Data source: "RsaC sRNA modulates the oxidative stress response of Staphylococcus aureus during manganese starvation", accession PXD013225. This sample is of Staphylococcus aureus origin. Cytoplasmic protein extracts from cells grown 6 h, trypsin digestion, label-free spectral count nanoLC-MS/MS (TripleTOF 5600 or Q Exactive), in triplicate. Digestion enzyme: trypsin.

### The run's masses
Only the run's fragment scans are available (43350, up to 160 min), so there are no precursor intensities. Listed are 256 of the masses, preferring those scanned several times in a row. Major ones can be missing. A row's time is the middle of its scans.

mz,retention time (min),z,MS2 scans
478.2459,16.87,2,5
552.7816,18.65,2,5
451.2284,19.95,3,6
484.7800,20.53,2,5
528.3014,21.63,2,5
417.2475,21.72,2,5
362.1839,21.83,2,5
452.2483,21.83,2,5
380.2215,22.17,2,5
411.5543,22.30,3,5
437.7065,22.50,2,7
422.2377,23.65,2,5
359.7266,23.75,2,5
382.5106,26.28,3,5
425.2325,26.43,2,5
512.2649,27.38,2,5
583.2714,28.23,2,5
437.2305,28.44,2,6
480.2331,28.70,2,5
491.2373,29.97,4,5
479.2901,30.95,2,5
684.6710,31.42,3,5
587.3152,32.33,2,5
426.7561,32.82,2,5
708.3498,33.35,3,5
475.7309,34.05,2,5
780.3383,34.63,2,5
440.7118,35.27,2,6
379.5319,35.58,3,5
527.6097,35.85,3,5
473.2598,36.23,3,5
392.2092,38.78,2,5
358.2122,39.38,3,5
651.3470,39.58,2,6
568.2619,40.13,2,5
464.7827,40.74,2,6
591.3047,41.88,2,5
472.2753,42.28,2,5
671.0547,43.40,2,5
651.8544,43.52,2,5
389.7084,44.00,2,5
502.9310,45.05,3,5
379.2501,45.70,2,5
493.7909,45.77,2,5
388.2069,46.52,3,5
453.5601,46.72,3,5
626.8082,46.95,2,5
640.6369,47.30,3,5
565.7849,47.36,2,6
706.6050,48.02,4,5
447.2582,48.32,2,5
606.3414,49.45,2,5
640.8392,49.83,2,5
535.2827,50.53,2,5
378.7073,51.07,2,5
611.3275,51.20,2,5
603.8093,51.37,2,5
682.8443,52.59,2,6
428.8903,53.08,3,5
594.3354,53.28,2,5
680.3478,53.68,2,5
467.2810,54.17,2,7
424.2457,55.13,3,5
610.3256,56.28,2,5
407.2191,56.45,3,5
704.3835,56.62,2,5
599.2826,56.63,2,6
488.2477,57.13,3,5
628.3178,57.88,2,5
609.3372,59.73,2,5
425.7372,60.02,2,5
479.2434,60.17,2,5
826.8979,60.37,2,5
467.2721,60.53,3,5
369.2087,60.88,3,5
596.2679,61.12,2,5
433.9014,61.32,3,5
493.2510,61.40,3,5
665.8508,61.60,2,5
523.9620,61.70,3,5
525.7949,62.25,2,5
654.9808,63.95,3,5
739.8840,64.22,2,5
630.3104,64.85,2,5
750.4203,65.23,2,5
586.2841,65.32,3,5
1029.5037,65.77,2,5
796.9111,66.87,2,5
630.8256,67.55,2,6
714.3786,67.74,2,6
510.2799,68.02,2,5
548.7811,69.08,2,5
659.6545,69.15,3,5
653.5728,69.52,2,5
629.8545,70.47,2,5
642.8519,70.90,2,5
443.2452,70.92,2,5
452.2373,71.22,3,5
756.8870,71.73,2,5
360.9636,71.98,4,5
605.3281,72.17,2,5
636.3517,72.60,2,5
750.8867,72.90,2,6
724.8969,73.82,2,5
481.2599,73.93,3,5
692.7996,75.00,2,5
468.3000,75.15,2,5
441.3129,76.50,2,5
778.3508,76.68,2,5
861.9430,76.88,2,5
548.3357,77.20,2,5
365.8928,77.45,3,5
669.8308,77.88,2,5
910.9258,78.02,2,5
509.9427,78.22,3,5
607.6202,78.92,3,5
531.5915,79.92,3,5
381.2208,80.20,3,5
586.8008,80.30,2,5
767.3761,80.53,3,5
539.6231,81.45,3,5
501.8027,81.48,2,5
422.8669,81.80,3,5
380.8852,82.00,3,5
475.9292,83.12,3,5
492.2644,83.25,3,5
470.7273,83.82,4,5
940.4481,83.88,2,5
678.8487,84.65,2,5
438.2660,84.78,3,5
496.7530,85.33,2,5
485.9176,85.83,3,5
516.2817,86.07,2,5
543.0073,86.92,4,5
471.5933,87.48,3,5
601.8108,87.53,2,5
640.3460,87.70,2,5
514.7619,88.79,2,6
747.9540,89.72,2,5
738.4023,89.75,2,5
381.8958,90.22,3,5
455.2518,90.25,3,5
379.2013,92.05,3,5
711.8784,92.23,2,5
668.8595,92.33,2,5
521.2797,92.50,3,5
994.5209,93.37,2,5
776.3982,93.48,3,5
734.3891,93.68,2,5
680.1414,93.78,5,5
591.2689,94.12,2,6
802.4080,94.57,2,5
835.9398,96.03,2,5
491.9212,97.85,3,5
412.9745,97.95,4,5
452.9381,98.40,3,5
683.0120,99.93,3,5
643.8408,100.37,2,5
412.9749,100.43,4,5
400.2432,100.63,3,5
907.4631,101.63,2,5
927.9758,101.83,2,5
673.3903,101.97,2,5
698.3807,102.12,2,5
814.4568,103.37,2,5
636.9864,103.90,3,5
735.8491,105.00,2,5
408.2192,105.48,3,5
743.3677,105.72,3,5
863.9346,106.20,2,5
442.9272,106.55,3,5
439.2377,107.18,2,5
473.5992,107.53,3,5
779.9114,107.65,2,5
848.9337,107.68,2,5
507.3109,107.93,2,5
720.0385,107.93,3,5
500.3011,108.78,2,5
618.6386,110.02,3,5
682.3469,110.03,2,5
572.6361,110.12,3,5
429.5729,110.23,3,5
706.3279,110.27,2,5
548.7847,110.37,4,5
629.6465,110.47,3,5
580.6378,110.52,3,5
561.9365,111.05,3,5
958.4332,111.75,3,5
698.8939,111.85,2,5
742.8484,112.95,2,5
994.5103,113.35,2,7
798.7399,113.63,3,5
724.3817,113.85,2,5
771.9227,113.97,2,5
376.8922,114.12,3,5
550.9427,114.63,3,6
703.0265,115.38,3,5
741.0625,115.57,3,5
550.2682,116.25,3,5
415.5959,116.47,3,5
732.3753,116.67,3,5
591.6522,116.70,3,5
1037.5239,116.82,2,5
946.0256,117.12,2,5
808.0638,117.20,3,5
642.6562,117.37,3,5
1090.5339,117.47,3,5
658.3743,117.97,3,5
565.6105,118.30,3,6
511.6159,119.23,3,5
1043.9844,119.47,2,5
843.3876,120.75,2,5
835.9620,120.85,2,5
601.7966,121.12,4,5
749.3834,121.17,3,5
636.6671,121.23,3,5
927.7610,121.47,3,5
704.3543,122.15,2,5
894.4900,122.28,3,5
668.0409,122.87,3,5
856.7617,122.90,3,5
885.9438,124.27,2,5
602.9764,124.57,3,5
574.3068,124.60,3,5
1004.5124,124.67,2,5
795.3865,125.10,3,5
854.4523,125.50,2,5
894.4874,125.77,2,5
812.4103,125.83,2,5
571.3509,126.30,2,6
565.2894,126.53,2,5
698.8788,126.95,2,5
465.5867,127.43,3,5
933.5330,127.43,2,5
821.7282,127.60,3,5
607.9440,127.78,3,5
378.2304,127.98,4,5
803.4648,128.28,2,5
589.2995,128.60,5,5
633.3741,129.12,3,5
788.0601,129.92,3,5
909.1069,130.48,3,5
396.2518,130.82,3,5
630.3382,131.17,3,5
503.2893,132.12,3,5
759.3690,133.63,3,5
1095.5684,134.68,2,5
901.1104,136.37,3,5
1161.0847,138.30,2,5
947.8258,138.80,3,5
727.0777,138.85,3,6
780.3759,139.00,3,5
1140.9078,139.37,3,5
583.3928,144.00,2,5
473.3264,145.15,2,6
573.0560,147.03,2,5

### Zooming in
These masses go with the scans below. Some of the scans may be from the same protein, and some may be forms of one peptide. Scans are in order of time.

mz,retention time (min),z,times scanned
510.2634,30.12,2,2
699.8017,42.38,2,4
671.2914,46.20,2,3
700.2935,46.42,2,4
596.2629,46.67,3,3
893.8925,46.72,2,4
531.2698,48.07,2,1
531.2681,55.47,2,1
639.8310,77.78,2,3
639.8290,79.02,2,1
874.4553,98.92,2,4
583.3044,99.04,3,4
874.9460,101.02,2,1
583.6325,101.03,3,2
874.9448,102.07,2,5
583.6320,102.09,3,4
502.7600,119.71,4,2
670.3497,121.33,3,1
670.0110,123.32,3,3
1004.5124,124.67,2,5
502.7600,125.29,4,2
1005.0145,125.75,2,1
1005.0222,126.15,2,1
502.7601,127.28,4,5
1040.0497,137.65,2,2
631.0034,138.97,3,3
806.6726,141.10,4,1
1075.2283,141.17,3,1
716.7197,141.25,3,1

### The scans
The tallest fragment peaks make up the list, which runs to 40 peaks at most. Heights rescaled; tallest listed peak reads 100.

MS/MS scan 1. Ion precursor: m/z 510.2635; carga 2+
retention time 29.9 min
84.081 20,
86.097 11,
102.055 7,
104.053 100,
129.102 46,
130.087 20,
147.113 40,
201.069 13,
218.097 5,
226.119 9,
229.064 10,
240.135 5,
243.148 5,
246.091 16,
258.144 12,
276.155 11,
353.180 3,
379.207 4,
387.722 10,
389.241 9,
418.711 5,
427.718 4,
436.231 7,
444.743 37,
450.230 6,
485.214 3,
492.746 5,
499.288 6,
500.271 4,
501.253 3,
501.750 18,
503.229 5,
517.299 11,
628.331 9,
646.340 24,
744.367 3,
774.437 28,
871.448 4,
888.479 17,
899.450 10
Assignment: MNKEQLEK - 99%
Protein: Fructose-bisphosphate aldolase class 1 (fda, P67472)
Peak labels:
147.113,y1
276.155,y2
389.241,y3
517.299,y4
646.340,y5
774.437,y6
387.722,y6^2
888.479,y7
444.743,y7^2
246.091,b2
503.229,b4
744.367,b6
129.102,y1-H2O
130.087,y1-NH3
258.144,y2-H2O
499.288,y4-H2O
500.271,y4-NH3
628.331,y5-H2O
379.207,y6-NH3^2
871.448,y7-NH3
436.231,y7-NH3^2
229.064,b2-NH3
485.214,b4-H2O
218.097,a2
501.253,p-H2O^2
501.750,p-NH3^2
84.081,immonium K-NH3
86.097,immonium L/I
102.055,immonium E
104.053,immonium M

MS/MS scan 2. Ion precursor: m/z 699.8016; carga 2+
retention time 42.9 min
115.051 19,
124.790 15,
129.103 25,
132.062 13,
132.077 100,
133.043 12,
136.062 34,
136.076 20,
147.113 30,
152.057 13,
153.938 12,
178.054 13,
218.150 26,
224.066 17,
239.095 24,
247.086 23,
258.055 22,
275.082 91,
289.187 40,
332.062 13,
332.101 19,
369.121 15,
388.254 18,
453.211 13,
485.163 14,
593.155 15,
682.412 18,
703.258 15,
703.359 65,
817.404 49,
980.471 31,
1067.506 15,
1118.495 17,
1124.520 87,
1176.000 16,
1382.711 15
Assignment: NC(cam)GSYNGEEVAAK - 99%
Protein: Large ribosomal subunit protein bL32 (rpmF, P66209)
Peak labels:
147.113,y1
218.150,y2
289.187,y3
388.254,y4
703.359,y7
817.404,y8
980.471,y9
1067.506,y10
1124.520,y11
275.082,b2
332.101,b3
129.103,y1-H2O
258.055,b2-NH3
247.086,a2
133.043,immonium C(cam)
136.076,immonium Y

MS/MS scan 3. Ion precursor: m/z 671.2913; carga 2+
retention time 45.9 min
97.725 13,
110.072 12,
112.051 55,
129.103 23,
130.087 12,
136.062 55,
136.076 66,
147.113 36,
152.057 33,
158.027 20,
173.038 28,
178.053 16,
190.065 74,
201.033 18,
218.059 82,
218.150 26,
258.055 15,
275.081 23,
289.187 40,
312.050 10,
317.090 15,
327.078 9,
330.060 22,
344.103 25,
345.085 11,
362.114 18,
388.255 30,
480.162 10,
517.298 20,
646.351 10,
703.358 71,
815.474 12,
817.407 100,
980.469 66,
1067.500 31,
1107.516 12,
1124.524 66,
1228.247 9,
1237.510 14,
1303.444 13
Relative to scan 2, the neutral mass is about 57.02 Da lighter. The peaks in common include that scan's y2, y3, y4, y7, y8, y9, y10 and y11. Moved by the same mass: that scan's b2 to 218.059, b3 to 275.081.
Assignment: NCGSYNGEEVAAK - 99%
Protein: Large ribosomal subunit protein bL32 (rpmF, P66209)
Peak labels:
147.113,y1
218.150,y2
289.187,y3
388.255,y4
517.298,y5
703.358,y7
817.407,y8
980.469,y9
1067.500,y10
1124.524,y11
218.059,b2
275.081,b3
362.114,b4
129.103,y1-H2O
130.087,y1-NH3
201.033,b2-NH3
258.055,b3-NH3
344.103,b4-H2O
345.085,b4-NH3
190.065,a2
136.076,immonium Y

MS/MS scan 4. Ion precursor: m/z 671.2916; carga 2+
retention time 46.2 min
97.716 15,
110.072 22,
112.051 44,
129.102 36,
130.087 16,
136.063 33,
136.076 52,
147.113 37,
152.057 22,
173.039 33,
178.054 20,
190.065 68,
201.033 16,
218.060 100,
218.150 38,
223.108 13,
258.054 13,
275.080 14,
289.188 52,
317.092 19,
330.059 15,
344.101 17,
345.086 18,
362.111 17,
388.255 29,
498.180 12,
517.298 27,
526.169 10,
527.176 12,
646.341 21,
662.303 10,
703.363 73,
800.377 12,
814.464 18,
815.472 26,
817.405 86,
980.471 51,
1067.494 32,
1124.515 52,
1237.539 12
Same precursor as scan 3 and at about the same time. Shared peaks include scan 3's y3, y4, y5, y7, y8, y9, y10 and y11.
Assignment: NCGSYNGEEVAAK - 99%
Protein: Large ribosomal subunit protein bL32 (rpmF, P66209)
Peak labels:
147.113,y1
218.150,y2
289.188,y3
388.255,y4
517.298,y5
646.341,y6
703.363,y7
817.405,y8
980.471,y9
1067.494,y10
1124.515,y11
218.060,b2
275.080,b3
362.111,b4
129.102,y1-H2O
130.087,y1-NH3
800.377,y8-NH3
201.033,b2-NH3
258.054,b3-NH3
344.101,b4-H2O
345.086,b4-NH3
190.065,a2
136.076,immonium Y

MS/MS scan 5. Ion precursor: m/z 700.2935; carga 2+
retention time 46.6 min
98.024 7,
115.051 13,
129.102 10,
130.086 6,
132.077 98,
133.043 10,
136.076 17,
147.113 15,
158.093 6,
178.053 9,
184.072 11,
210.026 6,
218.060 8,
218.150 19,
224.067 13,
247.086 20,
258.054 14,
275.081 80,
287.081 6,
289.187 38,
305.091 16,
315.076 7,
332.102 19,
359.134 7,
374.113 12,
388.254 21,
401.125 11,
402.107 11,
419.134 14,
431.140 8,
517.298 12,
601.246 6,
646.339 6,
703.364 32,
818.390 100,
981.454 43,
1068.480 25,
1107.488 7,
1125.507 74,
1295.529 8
Compared with scan 2, the neutral mass is about 0.98 Da heavier. Shared peaks include scan 2's b2, b3, y1, y2, y3, y4 and y7. Moved by the same mass: that scan's y8 to 818.390, y9 to 981.454, y10 to 1068.480, y11 to 1125.507.
Assignment: NC(cam)GSYN(deam)GEEVAAK - 99%
Protein: Large ribosomal subunit protein bL32 (rpmF, P66209)
Peak labels:
147.113,y1
218.150,y2
289.187,y3
388.254,y4
517.298,y5
646.339,y6
703.364,y7
818.390,y8
981.454,y9
1068.480,y10
1125.507,y11
275.081,b2
332.102,b3
419.134,b4
129.102,y1-H2O
130.086,y1-NH3
1107.488,y11-H2O
258.054,b2-NH3
315.076,b3-NH3
401.125,b4-H2O
402.107,b4-NH3
247.086,a2
218.060,int(C(cam)G)
287.081,int(C(cam)GS-H2O)
305.091,int(C(cam)GS)
431.140,int(N(deam)GEE)
133.043,immonium C(cam)
136.076,immonium Y

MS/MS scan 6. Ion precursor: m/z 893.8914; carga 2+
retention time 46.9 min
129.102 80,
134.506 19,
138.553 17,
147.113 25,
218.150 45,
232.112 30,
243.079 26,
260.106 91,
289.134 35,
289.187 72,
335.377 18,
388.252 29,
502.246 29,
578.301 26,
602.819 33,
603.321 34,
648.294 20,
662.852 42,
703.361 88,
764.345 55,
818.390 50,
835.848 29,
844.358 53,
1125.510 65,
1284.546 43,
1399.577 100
Relative to scan 5, the neutral mass is about 387.20 Da heavier. Recurring here: that scan's y1, y2, y3, y4, y7, y8 and y11.
Assignment: VC(cam)KNC(cam)GSYN(deam)GEEVAAK - 99%
Protein: Large ribosomal subunit protein bL32 (rpmF, P66209)
Peak labels:
147.113,y1
218.150,y2
289.187,y3
388.252,y4
703.361,y7
818.390,y8
1125.510,y11
1399.577,y13
764.345,y14^2
844.358,y15^2
260.106,b2
502.246,b4
129.102,y1-H2O
835.848,y15-NH3^2
232.112,a2
289.134,int(C(cam)K)

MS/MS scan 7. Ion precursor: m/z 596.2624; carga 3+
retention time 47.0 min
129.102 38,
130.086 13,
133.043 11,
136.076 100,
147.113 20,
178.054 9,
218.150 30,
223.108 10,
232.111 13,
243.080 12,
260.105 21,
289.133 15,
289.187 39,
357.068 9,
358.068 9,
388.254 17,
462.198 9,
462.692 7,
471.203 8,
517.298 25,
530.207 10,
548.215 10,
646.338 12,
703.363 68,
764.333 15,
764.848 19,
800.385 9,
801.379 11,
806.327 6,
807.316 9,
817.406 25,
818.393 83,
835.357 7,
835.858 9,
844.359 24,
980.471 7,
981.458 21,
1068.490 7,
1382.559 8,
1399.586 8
Same neutral mass as scan 6, at another charge and at about the same time. The peaks in common include scan 6's y2, y3, y4, y7, y8, y13, y14^2 and y15^2.
Assignment: VC(cam)KNC(cam)GSYN(deam)GEEVAAK - 90%
Protein: Large ribosomal subunit protein bL32 (rpmF, P66209)
Peak labels:
147.113,y1
218.150,y2
289.187,y3
388.254,y4
517.298,y5
646.338,y6
703.363,y7
818.393,y8
981.458,y9
1068.490,y10
1399.586,y13
764.333,y14^2
844.359,y15^2
260.105,b2
806.327,b7
129.102,y1-H2O
130.086,y1-NH3
800.385,y8-H2O
1382.559,y13-NH3
835.357,y15-H2O^2
835.858,y15-NH3^2
232.111,a2
289.133,int(C(cam)K)
133.043,immonium C(cam)
136.076,immonium Y

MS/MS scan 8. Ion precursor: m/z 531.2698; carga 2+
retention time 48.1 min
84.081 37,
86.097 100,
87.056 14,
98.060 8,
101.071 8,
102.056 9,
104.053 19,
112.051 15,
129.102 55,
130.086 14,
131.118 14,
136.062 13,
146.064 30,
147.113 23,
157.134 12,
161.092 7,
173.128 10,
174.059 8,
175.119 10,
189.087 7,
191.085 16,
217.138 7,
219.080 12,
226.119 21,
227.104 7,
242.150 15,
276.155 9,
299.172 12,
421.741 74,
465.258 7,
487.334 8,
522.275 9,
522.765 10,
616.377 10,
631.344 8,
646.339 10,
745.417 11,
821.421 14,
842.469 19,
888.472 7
Compared with scan 1, the neutral mass is about 42.01 Da heavier. Recurring here: that scan's y1, y2, y5 and y7.
Assignment: (ac)-MNKEQLEK - 95%
Protein: Fructose-bisphosphate aldolase class 1 (fda, P67472)
Peak labels:
147.113,y1
276.155,y2
646.339,y5
888.472,y7
174.059,b1
129.102,y1-H2O
130.086,y1-NH3
146.064,a1
84.081,immonium K-NH3
86.097,immonium L/I
87.056,immonium N
101.071,immonium Q
102.056,immonium E
104.053,immonium M

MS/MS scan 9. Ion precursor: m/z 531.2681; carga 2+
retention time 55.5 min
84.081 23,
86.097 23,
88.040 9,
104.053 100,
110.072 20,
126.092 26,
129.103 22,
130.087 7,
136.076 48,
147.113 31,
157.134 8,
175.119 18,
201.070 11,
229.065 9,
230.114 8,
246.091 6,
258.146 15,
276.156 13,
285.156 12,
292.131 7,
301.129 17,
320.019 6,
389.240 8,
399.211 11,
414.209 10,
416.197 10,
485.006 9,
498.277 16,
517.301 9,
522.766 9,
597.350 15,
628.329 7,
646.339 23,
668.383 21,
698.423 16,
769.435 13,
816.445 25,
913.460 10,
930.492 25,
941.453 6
Same precursor as scan 8, but 7 min later. A modification may sit on another residue here, which would move the fragments between the two sites. Recurring here: scan 8's y1, y2 and y5.
Assignment: MNK(ac)EQLEK - 99%
Protein: Fructose-bisphosphate aldolase class 1 (fda, P67472)
Peak labels:
147.113,y1
276.156,y2
389.240,y3
517.301,y4
646.339,y5
816.445,y6
930.492,y7
246.091,b2
416.197,b3
129.103,y1-H2O
130.087,y1-NH3
258.146,y2-H2O
628.329,y5-H2O
913.460,y7-NH3
229.065,b2-NH3
285.156,int(NK(ac))
84.081,immonium K-NH3
86.097,immonium L/I
104.053,immonium M
126.092,immonium K(ac)-NH3
Likely co-fragmented peptide: AGYTAVVSHR (2+), giving y1 175.119, b3 292.131, y3 399.211, y4 498.277, y5 597.350, y6 668.383, y7 769.435

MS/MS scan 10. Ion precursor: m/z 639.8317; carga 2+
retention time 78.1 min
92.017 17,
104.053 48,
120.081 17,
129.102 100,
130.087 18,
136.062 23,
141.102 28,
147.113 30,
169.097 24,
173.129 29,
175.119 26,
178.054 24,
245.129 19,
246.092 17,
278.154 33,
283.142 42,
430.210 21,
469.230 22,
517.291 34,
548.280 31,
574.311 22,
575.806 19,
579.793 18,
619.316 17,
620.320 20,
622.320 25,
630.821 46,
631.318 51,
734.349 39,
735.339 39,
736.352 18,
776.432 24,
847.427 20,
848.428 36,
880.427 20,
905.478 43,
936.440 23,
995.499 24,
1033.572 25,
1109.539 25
Against scan 1, this peptide measures about 259.14 Da heavier. The peaks in common include that scan's b2 and y1. Moved by the same mass, divided by the ion's charge: scan 1's y4 to 776.432 (y6 here), y5 to 905.478 (y7 here), y6 to 1033.572 (y8 here), y6^2 to 517.291 (y8^2 here), y7^2 to 574.311 (y9^2 here).
Assignment: MNKEQLEKMK - 99%
Protein: Fructose-bisphosphate aldolase class 1 (fda, P67472)
Peak labels:
147.113,y1
278.154,y2
776.432,y6
905.478,y7
1033.572,y8
517.291,y8^2
574.311,y9^2
246.092,b2
129.102,y1-H2O
130.087,y1-NH3
630.821,p-H2O^2
631.318,p-NH3^2
104.053,immonium M

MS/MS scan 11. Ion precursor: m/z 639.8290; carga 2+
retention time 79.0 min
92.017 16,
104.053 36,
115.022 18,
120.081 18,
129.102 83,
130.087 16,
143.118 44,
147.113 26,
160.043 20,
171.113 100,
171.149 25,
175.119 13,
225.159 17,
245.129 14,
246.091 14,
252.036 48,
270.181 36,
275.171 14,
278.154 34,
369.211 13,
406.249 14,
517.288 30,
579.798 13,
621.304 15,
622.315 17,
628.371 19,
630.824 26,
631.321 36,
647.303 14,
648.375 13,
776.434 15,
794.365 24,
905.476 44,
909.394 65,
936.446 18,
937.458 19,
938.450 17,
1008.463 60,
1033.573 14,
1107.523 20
Same precursor as scan 10. Shared peaks include scan 10's b2, y1, y2, y6, y7, y8 and y8^2.
Assignment: MNKEQLEKMK - 99%
Protein: Fructose-bisphosphate aldolase class 1 (fda, P67472)
Peak labels:
147.113,y1
278.154,y2
406.249,y3
648.375,y5
776.434,y6
905.476,y7
1033.573,y8
517.288,y8^2
246.091,b2
129.102,y1-H2O
130.087,y1-NH3
630.824,p-H2O^2
631.321,p-NH3^2
104.053,immonium M
Likely co-fragmented peptide: VAVVDFNEEGAK (2+), giving b2 171.113, b3 270.181, y3 275.171, y6 647.303, y7 794.365, y8 909.394, y9 1008.463

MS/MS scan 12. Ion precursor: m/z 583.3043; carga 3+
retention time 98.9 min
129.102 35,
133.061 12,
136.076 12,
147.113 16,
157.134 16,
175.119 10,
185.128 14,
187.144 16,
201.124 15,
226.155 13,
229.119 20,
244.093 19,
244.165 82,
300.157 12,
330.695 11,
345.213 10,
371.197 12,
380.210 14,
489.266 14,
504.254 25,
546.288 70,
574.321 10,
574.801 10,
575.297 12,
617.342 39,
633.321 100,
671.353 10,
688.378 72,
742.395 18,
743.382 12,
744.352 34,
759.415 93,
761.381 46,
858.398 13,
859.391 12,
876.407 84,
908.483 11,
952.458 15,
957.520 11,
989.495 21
Assignment: NGKGFIAALDQSGGSTPK - 99%
Protein: Fructose-bisphosphate aldolase class 1 (fda, P67472)
Peak labels:
147.113,y1
244.165,y2
345.213,y3
489.266,y5
546.288,y6
633.321,y7
761.381,y8
876.407,y9
989.495,y10
504.254,b5
617.342,b6
688.378,b7
759.415,b8
380.210,b8^2
129.102,y1-H2O
226.155,y2-H2O
744.352,y8-NH3
858.398,y9-H2O
671.353,b7-NH3
742.395,b8-NH3
157.134,int(IA-CO)
185.128,int(IA)
201.124,int(LD-CO)
229.119,int(LD)
244.093,int(DQ)
300.157,int(ALD)

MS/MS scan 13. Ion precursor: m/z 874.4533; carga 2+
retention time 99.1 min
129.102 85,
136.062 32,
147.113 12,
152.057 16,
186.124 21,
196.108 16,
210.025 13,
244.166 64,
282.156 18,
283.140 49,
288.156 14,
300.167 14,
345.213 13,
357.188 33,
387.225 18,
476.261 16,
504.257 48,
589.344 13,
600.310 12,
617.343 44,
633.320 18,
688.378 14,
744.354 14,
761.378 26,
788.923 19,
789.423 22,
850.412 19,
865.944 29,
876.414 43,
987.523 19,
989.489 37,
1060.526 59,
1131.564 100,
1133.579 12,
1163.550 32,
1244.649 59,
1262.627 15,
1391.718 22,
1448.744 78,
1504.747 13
Same neutral mass as scan 12, in a different charge state and at about the same time. Recurring here: that scan's b7, y1, y2, y3, y7, y8, y9 and y10.
Assignment: NGKGFIAALDQSGGSTPK - 99%
Protein: Fructose-bisphosphate aldolase class 1 (fda, P67472)
Peak labels:
147.113,y1
244.166,y2
345.213,y3
633.320,y7
761.378,y8
876.414,y9
989.489,y10
1060.526,y11
1131.564,y12
1244.649,y13
1391.718,y14
1448.744,y15
788.923,y16^2
300.167,b3
357.188,b4
504.257,b5
617.343,b6
688.378,b7
987.523,b10
1504.747,b16
129.102,y1-H2O
744.354,y8-NH3
282.156,b3-H2O
283.140,b3-NH3
600.310,b6-NH3
476.261,a5
589.344,a6
865.944,p-NH3^2
186.124,int(GK)
789.423,y16^2 13C

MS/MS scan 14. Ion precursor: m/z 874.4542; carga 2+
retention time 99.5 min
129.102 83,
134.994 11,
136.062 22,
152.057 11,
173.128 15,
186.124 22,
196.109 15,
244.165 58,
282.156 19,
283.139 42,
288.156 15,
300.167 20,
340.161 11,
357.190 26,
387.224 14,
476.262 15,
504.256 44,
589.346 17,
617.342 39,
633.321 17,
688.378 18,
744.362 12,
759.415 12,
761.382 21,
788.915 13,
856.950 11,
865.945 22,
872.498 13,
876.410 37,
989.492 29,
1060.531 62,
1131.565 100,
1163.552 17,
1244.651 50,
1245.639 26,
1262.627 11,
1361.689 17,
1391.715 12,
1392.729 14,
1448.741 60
The same precursor as scan 13 and at about the same time. The peaks in common include scan 13's y9, y10, y11, y12, y13, y14, y15 and y16^2.
Assignment: NGKGFIAALDQSGGSTPK - 99%
Protein: Fructose-bisphosphate aldolase class 1 (fda, P67472)
Peak labels:
244.165,y2
633.321,y7
761.382,y8
876.410,y9
989.492,y10
1060.531,y11
1131.565,y12
1244.651,y13
1391.715,y14
1448.741,y15
788.915,y16^2
300.167,b3
357.190,b4
504.256,b5
617.342,b6
688.378,b7
759.415,b8
872.498,b9
129.102,y1-H2O
744.362,y8-NH3
282.156,b3-H2O
283.139,b3-NH3
340.161,b4-NH3
476.262,a5
589.346,a6
865.945,p-NH3^2
186.124,int(GK)
1392.729,y14 13C

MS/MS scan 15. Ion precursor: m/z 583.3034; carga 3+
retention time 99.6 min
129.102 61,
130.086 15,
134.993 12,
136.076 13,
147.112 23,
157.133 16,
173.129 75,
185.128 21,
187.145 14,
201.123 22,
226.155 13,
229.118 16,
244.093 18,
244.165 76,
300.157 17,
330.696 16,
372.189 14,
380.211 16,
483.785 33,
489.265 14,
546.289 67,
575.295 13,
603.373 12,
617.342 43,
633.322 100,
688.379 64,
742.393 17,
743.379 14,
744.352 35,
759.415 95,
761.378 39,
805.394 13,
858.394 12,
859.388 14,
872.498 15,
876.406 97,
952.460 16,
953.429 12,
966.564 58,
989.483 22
Same precursor as scan 12. Recurring here: that scan's y1, y2, y5, y6, y7, y8, y9 and y10.
Assignment: NGKGFIAALDQSGGSTPK - 99%
Protein: Fructose-bisphosphate aldolase class 1 (fda, P67472)
Peak labels:
147.112,y1
244.165,y2
489.265,y5
546.289,y6
633.322,y7
761.378,y8
876.406,y9
989.483,y10
617.342,b6
688.379,b7
759.415,b8
380.211,b8^2
872.498,b9
129.102,y1-H2O
130.086,y1-NH3
226.155,y2-H2O
744.352,y8-NH3
372.189,y8-H2O^2
858.394,y9-H2O
742.393,b8-NH3
157.133,int(IA-CO)
185.128,int(IA)
201.123,int(LD-CO)
229.118,int(LD)
244.093,int(DQ)
300.157,int(ALD)

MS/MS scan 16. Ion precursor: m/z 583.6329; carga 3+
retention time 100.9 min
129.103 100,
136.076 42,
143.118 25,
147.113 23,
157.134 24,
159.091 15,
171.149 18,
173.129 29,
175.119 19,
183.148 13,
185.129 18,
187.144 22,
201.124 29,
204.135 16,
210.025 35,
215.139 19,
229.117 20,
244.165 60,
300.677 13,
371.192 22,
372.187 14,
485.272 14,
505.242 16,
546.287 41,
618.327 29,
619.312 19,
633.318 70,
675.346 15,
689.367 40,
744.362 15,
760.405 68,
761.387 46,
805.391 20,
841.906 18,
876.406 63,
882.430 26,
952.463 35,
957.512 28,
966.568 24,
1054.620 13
Compared with scan 14, the neutral mass is about 0.98 Da heavier. Recurring here: that scan's y2, y7, y8 and y9. Moved by the same mass: scan 14's b5 to 505.242, b6 to 618.327, b7 to 689.367, b8 to 760.405.
Assignment: N(deam)GKGFIAALDQSGGSTPK - 95%
Protein: Fructose-bisphosphate aldolase class 1 (fda, P67472)
Peak labels:
147.113,y1
244.165,y2
546.287,y6
633.318,y7
761.387,y8
876.406,y9
505.242,b5
618.327,b6
689.367,b7
760.405,b8
129.103,y1-H2O
744.362,y8-NH3
372.187,b8-NH3^2
157.134,int(IA-CO)
185.129,int(IA)
201.124,int(LD-CO)
229.117,int(LD)
371.192,int(AALD)

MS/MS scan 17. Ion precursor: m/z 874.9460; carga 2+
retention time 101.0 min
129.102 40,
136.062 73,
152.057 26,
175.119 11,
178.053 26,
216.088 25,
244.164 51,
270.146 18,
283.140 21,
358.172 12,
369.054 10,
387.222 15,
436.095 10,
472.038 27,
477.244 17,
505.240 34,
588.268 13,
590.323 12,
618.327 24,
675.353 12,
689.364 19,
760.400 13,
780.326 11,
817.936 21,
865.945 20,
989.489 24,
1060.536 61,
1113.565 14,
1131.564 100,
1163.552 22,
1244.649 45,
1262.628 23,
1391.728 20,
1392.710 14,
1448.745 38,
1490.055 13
Same neutral mass as scan 16, in a different charge state and at about the same time. Recurring here: scan 16's b5, b6, b7, b8 and y2.
Assignment: N(deam)GKGFIAALDQSGGSTPK - 85%; alternatively other - 15%
Protein: Fructose-bisphosphate aldolase class 1 (fda, P67472)
Peak labels:
244.164,y2
989.489,y10
1060.536,y11
1131.564,y12
1244.649,y13
1391.728,y14
1448.745,y15
358.172,b4
505.240,b5
618.327,b6
689.364,b7
760.400,b8
129.102,y1-H2O
1113.565,y12-H2O
283.140,b3-H2O
477.244,a5
865.945,p-H2O^2

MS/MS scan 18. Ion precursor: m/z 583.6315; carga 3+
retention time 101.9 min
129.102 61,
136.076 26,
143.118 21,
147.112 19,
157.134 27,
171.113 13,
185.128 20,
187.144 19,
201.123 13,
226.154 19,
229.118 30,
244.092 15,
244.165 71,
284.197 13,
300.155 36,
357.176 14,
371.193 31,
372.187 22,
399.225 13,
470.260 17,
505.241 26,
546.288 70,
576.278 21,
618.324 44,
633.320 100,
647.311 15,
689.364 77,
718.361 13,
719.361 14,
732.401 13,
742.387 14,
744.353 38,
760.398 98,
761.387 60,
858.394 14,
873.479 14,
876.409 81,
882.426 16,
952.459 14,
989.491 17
The same precursor as scan 16. Shared peaks include that scan's b7, b8, y1, y2, y6, y7, y8 and y9.
Assignment: N(deam)GKGFIAALDQSGGSTPK - 95%
Protein: Fructose-bisphosphate aldolase class 1 (fda, P67472)
Peak labels:
147.112,y1
244.165,y2
546.288,y6
633.320,y7
761.387,y8
876.409,y9
989.491,y10
505.241,b5
618.324,b6
689.364,b7
760.398,b8
873.479,b9
129.102,y1-H2O
226.154,y2-H2O
744.353,y8-NH3
858.394,y9-H2O
742.387,b8-H2O
372.187,b8-NH3^2
732.401,a8
157.134,int(IA-CO)
185.128,int(IA)
201.123,int(LD-CO)
229.118,int(LD)
244.092,int(DQ)
300.155,int(ALD)
357.176,int(LDQ)
371.193,int(AALD)

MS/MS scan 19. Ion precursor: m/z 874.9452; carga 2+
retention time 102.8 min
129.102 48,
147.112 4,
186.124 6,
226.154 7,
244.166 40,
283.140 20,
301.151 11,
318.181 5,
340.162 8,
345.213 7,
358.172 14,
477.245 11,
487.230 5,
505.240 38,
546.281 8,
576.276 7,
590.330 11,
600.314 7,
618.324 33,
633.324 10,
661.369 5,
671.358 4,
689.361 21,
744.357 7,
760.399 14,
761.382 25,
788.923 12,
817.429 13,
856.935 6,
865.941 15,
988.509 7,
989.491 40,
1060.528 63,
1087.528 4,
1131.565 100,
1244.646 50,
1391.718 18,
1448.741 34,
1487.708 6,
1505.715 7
The same neutral mass as scan 16, in a different charge state, but 2 min later. Shared peaks include that scan's b5, b6, b7, b8, y1, y2, y7 and y8.
Assignment: N(deam)GKGFIAALDQSGGSTPK - 99%
Protein: Fructose-bisphosphate aldolase class 1 (fda, P67472)
Peak labels:
147.112,y1
244.166,y2
345.213,y3
633.324,y7
761.382,y8
989.491,y10
1060.528,y11
1131.565,y12
1244.646,y13
1391.718,y14
1448.741,y15
788.923,y16^2
817.429,y17^2
301.151,b3
358.172,b4
505.240,b5
618.324,b6
689.361,b7
760.399,b8
988.509,b10
1505.715,b16
129.102,y1-H2O
226.154,y2-H2O
744.357,y8-NH3
283.140,b3-H2O
340.162,b4-H2O
487.230,b5-H2O
600.314,b6-H2O
671.358,b7-H2O
1487.708,b16-H2O
477.245,a5
590.330,a6
661.369,a7
865.941,p-H2O^2
186.124,int(GK)
318.181,int(GFI)

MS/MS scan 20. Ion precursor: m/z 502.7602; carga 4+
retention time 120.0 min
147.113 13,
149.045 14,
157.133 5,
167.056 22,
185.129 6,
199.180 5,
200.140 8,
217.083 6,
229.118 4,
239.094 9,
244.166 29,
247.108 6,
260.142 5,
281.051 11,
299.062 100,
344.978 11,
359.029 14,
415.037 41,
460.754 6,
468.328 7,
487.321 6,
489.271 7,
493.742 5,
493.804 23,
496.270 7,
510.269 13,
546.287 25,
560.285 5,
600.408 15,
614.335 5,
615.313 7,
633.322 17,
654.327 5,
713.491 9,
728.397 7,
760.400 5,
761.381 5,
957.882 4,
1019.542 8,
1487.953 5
Relative to scan 16, the neutral mass is about 259.13 Da heavier. The peaks in common include that scan's y1, y2, y6, y7 and y8. Shifted by that mass: that scan's b8 to 1019.542 (b10 here).
Assignment: MKN(deam)GKGFIAALDQSGGSTPK - 90%
Protein: Fructose-bisphosphate aldolase class 1 (fda, P67472)
Peak labels:
147.113,y1
244.166,y2
489.271,y5
546.287,y6
633.322,y7
761.381,y8
260.142,b2
560.285,b5
1019.542,b10
510.269,b10^2
615.313,y7-H2O

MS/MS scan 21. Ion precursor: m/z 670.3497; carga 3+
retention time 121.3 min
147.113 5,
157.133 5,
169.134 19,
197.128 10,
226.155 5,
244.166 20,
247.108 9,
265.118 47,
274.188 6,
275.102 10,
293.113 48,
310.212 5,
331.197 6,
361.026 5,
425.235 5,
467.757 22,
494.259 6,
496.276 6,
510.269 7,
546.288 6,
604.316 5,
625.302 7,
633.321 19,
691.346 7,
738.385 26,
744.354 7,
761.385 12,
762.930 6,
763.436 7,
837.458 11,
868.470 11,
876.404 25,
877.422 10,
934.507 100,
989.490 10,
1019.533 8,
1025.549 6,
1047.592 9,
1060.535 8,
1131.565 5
Assignment: MKN(deam)GKGFIAALDQSGGSTPK isolated at M+1 - 85%; alternatively other - 15%
Protein: Fructose-bisphosphate aldolase class 1 (fda, P67472)
Peak labels:
147.113,y1
244.166,y2
546.288,y6
633.321,y7
761.385,y8
876.404,y9
989.490,y10
1060.535,y11
1131.565,y12
1019.533,b10
510.269,b10^2
226.155,y2-H2O
744.354,y8-NH3

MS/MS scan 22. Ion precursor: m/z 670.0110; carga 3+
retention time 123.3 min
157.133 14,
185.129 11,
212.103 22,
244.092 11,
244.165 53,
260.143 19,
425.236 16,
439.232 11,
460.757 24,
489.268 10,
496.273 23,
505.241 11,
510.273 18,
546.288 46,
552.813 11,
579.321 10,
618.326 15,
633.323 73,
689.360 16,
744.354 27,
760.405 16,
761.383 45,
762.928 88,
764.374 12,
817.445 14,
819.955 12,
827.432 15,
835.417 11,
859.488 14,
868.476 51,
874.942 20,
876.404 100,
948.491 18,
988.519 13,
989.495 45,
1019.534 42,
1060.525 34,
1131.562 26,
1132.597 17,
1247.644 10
Same neutral mass as scan 20, at another charge, but 3 min later. Shared peaks include scan 20's b2, b10, b10^2, y2, y5, y6, y7 and y8.
Assignment: MKN(deam)GKGFIAALDQSGGSTPK - 95%
Protein: Fructose-bisphosphate aldolase class 1 (fda, P67472)
Peak labels:
244.165,y2
489.268,y5
546.288,y6
633.323,y7
761.383,y8
876.404,y9
989.495,y10
1060.525,y11
1131.562,y12
874.942,y18^2
260.143,b2
764.374,b7
439.232,b8^2
948.491,b9
1019.534,b10
510.273,b10^2
1247.644,b12
744.354,y8-NH3
157.133,int(IA-CO)
185.129,int(IA)
244.092,int(DQ)

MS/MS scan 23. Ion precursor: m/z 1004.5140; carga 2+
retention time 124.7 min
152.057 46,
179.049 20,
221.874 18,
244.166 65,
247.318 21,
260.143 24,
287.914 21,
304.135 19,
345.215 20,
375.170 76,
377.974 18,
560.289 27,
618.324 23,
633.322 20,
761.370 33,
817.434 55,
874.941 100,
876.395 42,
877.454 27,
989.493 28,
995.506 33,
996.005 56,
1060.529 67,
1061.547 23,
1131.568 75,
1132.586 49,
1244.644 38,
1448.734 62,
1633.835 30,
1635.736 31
Same neutral mass as scan 20, in a different charge state, but 5 min later. Recurring here: scan 20's b2, b5, y2, y7 and y8.
Assignment: MKN(deam)GKGFIAALDQSGGSTPK - 99%
Protein: Fructose-bisphosphate aldolase class 1 (fda, P67472)
Peak labels:
244.166,y2
345.215,y3
633.322,y7
761.370,y8
876.395,y9
989.493,y10
1060.529,y11
1131.568,y12
1244.644,y13
1448.734,y15
1633.835,y17
817.434,y17^2
874.941,y18^2
260.143,b2
375.170,b3
560.289,b5
877.454,b8
995.506,p-H2O^2
996.005,p-NH3^2

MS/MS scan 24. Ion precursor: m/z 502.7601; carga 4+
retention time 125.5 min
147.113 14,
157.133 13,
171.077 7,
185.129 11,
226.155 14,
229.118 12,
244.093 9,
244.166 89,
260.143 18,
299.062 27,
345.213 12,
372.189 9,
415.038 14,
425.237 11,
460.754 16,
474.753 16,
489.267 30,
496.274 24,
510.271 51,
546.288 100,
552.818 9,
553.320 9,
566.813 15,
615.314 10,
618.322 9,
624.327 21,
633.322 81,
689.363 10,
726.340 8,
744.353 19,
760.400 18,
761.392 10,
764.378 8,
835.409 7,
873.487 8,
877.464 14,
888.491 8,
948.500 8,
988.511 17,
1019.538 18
Same neutral mass as scan 22, in a different charge state, but 2 min later. The peaks in common include scan 22's b7, b9, b10, b10^2, y2, y5, y6 and y7.
Assignment: MKN(deam)GKGFIAALDQSGGSTPK - 90%
Protein: Fructose-bisphosphate aldolase class 1 (fda, P67472)
Peak labels:
147.113,y1
244.166,y2
345.213,y3
489.267,y5
546.288,y6
633.322,y7
260.143,b2
764.378,b7
877.464,b8
948.500,b9
474.753,b9^2
1019.538,b10
510.271,b10^2
566.813,b11^2
624.327,b12^2
226.155,y2-H2O
615.314,y7-H2O
744.353,y8-NH3
372.189,y8-H2O^2
157.133,int(IA-CO)
185.129,int(IA)
229.118,int(LD)
244.093,int(DQ)

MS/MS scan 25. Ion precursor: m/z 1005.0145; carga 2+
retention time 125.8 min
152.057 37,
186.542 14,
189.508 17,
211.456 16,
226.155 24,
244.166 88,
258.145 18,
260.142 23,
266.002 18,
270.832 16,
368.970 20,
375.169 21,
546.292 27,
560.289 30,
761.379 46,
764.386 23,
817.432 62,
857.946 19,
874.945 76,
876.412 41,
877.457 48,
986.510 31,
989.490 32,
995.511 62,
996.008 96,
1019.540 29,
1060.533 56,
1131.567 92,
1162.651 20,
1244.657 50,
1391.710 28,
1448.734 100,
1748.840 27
Assignment: MKN(deam)GKGFIAALDQSGGSTPK isolated at M+1 - 90%
Protein: Fructose-bisphosphate aldolase class 1 (fda, P67472)
Peak labels:
244.166,y2
546.292,y6
761.379,y8
876.412,y9
989.490,y10
1060.533,y11
1131.567,y12
1244.657,y13
1391.710,y14
1448.734,y15
817.432,y17^2
874.945,y18^2
260.142,b2
375.169,b3
560.289,b5
764.386,b7
877.457,b8
1019.540,b10
226.155,y2-H2O
995.511,p-H2O^2
996.008,p-NH3^2

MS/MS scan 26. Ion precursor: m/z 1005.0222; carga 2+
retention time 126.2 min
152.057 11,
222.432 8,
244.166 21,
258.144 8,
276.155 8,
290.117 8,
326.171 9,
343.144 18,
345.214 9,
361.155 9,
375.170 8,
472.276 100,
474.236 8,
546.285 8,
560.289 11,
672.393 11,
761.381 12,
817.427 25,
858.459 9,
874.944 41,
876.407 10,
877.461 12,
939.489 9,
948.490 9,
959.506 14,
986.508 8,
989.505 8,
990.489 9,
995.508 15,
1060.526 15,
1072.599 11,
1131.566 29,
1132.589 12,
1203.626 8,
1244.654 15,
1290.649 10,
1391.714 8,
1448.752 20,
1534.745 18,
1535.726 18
Assignment: MKN(deam)GKGFIAALDQSGGSTPK isolated at M+1 - 90%
Protein: Fructose-bisphosphate aldolase class 1 (fda, P67472)
Peak labels:
244.166,y2
345.214,y3
546.285,y6
761.381,y8
876.407,y9
989.505,y10
1060.526,y11
1131.566,y12
1244.654,y13
1391.714,y14
1448.752,y15
817.427,y17^2
874.944,y18^2
375.170,b3
560.289,b5
877.461,b8
948.490,b9
995.508,p-H2O^2

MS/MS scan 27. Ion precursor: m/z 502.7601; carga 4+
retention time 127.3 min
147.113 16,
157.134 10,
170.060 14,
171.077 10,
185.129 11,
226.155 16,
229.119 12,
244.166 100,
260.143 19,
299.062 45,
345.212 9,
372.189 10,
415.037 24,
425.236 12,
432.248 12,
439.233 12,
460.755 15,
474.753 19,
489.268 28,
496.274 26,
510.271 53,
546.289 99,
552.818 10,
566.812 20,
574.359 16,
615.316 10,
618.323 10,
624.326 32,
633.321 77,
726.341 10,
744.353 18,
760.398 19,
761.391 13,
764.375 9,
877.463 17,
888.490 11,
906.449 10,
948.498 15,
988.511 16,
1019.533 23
Same precursor as scan 24, but 2 min later. Recurring here: scan 24's b11^2, b12^2, y1, y2, y3, y5, y6 and y7.
Assignment: MKN(deam)GKGFIAALDQSGGSTPK - 90%
Protein: Fructose-bisphosphate aldolase class 1 (fda, P67472)
Peak labels:
147.113,y1
244.166,y2
345.212,y3
432.248,y4
489.268,y5
546.289,y6
633.321,y7
260.143,b2
764.375,b7
877.463,b8
439.233,b8^2
948.498,b9
474.753,b9^2
1019.533,b10
510.271,b10^2
566.812,b11^2
624.326,b12^2
226.155,y2-H2O
615.316,y7-H2O
744.353,y8-NH3
372.189,y8-H2O^2
157.134,int(IA-CO)
185.129,int(IA)
229.119,int(LD)

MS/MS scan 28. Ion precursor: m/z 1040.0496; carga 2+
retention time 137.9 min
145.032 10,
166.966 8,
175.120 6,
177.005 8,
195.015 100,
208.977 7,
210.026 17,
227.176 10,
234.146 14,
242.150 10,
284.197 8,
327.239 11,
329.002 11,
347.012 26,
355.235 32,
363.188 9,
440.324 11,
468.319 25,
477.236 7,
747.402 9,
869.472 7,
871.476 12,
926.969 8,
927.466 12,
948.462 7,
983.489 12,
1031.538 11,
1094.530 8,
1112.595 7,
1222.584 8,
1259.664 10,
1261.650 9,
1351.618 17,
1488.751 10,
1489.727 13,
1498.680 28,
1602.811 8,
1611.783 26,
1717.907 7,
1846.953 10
Assignment: ILGAILFEQTMDREVESK - 90%
Protein: a variant or close relative of Fructose-bisphosphate aldolase class 1 (fda, P67472)
Peak labels:
234.146,y2
363.188,y3
747.402,y6
1094.530,y9
1222.584,y10
1351.618,y11
1498.680,y12
1611.783,y13
926.969,y16^2
227.176,b2
284.197,b3
355.235,b4
468.319,b5
327.239,a4
440.324,a5
1031.538,p-NH3^2
242.150,int(LGA)
927.466,y16^2 13C

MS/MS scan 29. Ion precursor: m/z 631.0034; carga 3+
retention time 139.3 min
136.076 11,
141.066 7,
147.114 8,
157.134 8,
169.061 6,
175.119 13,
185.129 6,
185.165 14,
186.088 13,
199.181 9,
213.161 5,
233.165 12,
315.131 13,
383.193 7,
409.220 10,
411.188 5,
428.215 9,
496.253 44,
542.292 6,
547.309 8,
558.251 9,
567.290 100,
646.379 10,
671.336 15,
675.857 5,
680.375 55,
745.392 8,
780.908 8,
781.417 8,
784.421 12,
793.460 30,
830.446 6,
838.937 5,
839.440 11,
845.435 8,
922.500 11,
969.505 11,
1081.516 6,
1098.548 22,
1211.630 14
Assignment: ANELLKDNAELIASFSR - 99%
Protein: a variant or close relative of Fructose-bisphosphate aldolase class 1 (fda, P67472)
Peak labels:
175.119,y1
409.220,y3
496.253,y4
567.290,y5
680.375,y6
793.460,y7
922.500,y8
675.857,y12^2
186.088,b2
315.131,b3
428.215,b4
784.421,b7
969.505,b9
1098.548,b10
1211.630,b11
169.061,b2-NH3
411.188,b4-NH3
1081.516,b10-NH3
157.134,int(IA-CO)
185.129,int(IA)

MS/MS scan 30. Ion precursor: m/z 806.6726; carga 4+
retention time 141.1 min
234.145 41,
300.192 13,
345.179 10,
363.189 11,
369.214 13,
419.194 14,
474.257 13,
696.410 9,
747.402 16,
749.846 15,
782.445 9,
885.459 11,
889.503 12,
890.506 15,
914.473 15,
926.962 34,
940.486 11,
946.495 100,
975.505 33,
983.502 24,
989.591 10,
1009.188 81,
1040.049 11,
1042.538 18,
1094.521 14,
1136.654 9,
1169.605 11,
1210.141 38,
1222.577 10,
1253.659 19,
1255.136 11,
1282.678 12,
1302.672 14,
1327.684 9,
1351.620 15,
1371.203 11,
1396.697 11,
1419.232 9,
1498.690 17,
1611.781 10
Relative to scan 28, this peptide measures about 1144.58 Da heavier. Shared peaks include that scan's y3, y6, y9, y10, y11, y12, y13 and y16^2.
Assignment: VVTSPSFSPDKILGAILFEQTMDREVESK - 99%
Protein: a variant or close relative of Fructose-bisphosphate aldolase class 1 (fda, P67472)
Peak labels:
234.145,y2
363.189,y3
747.402,y6
1094.521,y9
1222.577,y10
1351.620,y11
1498.690,y12
749.846,y12^2
1611.781,y13
926.962,y16^2
983.502,y17^2
1040.049,y18^2
1210.141,y21^2
1253.659,y22^2
1419.232,y25^2
946.495,y25^3
975.505,y26^3
1009.188,y27^3
300.192,b3
345.179,y3-H2O
369.214,b4-H2O
419.194,int(SPSF)

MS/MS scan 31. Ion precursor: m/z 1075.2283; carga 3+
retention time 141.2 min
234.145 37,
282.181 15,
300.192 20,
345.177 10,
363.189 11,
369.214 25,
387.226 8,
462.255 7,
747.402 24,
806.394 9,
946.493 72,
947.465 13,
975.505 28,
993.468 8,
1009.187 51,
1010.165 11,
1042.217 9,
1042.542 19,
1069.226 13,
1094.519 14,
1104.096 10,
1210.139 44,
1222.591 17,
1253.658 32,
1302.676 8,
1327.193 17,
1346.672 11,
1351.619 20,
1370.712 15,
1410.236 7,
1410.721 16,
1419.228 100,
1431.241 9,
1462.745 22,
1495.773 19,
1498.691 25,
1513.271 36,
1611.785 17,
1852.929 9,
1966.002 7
Same neutral mass as scan 30, in a different charge state and at about the same time. Recurring here: scan 30's y11, y12, y13, y21^2, y22^2, y25^2, y26^3 and y27^3.
Assignment: VVTSPSFSPDKILGAILFEQTMDREVESK - 99%
Protein: a variant or close relative of Fructose-bisphosphate aldolase class 1 (fda, P67472)
Peak labels:
234.145,y2
363.189,y3
462.255,y4
747.402,y6
993.468,y8
1094.519,y9
1222.591,y10
1351.619,y11
1498.691,y12
1611.785,y13
806.394,y13^2
1852.929,y16
1966.002,y17
1104.096,y19^2
1210.139,y21^2
1253.658,y22^2
1327.193,y23^2
1370.712,y24^2
1419.228,y25^2
1462.745,y26^2
975.505,y26^3
1513.271,y27^2
1009.187,y27^3
300.192,b3
387.226,b4
1431.241,b26^2
1495.773,b27^2
345.177,y3-H2O
1410.236,y25-H2O^2
1410.721,y25-NH3^2
282.181,b3-H2O
369.214,b4-H2O
1069.226,p-H2O^3

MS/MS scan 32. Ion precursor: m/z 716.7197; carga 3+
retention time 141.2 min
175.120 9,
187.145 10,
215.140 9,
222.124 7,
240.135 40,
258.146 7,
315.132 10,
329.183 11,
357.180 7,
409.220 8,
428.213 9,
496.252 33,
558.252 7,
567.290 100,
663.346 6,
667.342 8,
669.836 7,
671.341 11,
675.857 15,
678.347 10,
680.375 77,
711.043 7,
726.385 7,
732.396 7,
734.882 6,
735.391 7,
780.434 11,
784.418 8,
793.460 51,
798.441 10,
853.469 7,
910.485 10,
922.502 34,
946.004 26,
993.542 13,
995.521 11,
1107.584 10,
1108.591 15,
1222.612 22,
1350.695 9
Against scan 29, this peptide measures about 257.15 Da heavier. The peaks in common include scan 29's y1, y3, y4, y5, y6, y7, y8 and y12^2.
Assignment: EKANELLKDNAELIASFSR - 90%
Protein: a variant or close relative of Fructose-bisphosphate aldolase class 1 (fda, P67472)
Peak labels:
175.120,y1
409.220,y3
496.252,y4
567.290,y5
680.375,y6
793.460,y7
922.502,y8
993.542,y9
1107.584,y10
1222.612,y11
1350.695,y12
675.857,y12^2
732.396,y13^2
853.469,y15^2
910.485,y16^2
946.004,y17^2
258.146,b2
329.183,b3
798.441,b7
678.347,b12^2
734.882,b13^2
663.346,y6-NH3
240.135,b2-H2O
667.342,b6-H2O
780.434,b7-H2O
669.836,b12-NH3^2
711.043,p-NH3^3
315.132,int(ANE)
357.180,int(NEL)
428.213,int(ANEL)

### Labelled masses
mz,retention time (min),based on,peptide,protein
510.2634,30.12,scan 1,MNKEQLEK,fda
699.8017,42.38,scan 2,NC(cam)GSYNGEEVAAK,rpmF
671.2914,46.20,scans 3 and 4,NCGSYNGEEVAAK,rpmF
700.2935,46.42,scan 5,NC(cam)GSYN(deam)GEEVAAK,rpmF
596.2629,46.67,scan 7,VC(cam)KNC(cam)GSYN(deam)GEEVAAK,rpmF
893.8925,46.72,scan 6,VC(cam)KNC(cam)GSYN(deam)GEEVAAK,rpmF
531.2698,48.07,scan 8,(ac)-MNKEQLEK,fda
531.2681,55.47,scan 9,MNK(ac)EQLEK,fda
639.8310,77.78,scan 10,MNKEQLEKMK,fda
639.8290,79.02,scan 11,MNKEQLEKMK,fda
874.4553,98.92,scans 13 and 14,NGKGFIAALDQSGGSTPK,fda
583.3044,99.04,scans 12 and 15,NGKGFIAALDQSGGSTPK,fda
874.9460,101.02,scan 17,N(deam)GKGFIAALDQSGGSTPK,fda
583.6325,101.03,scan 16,N(deam)GKGFIAALDQSGGSTPK,fda
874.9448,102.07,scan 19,N(deam)GKGFIAALDQSGGSTPK,fda
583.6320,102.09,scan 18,N(deam)GKGFIAALDQSGGSTPK,fda
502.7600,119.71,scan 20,MKN(deam)GKGFIAALDQSGGSTPK,fda
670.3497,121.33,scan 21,MKN(deam)GKGFIAALDQSGGSTPK isolated at M+1,fda
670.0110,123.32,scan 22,MKN(deam)GKGFIAALDQSGGSTPK,fda
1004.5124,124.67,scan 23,MKN(deam)GKGFIAALDQSGGSTPK,fda
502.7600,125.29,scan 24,MKN(deam)GKGFIAALDQSGGSTPK,fda
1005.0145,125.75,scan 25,MKN(deam)GKGFIAALDQSGGSTPK isolated at M+1,fda
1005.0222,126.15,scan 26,MKN(deam)GKGFIAALDQSGGSTPK isolated at M+1,fda
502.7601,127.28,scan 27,MKN(deam)GKGFIAALDQSGGSTPK,fda
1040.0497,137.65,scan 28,ILGAILFEQTMDREVESK,a variant or close relative of fda
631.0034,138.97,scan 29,ANELLKDNAELIASFSR,a variant or close relative of fda
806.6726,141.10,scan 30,VVTSPSFSPDKILGAILFEQTMDREVESK,a variant or close relative of fda
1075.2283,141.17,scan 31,VVTSPSFSPDKILGAILFEQTMDREVESK,a variant or close relative of fda
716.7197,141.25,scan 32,EKANELLKDNAELIASFSR,a variant or close relative of fda

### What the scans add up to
- Scans 1, 8, 9, 10, 11, 12, 13, 14, 15, 16, 17, 18, 19, 20, 21, 22, 23, 24, 25, 26, 27, 28, 29, 30, 31 and 32: 8 peptides of Fructose-bisphosphate aldolase class 1 (fda, P67472) or of its close relatives.
- Scans 2, 3, 4, 5, 6 and 7: 2 peptides of Large ribosomal subunit protein bL32 (rpmF, P66209). These scans cover residues 42-57 of its 57 residues.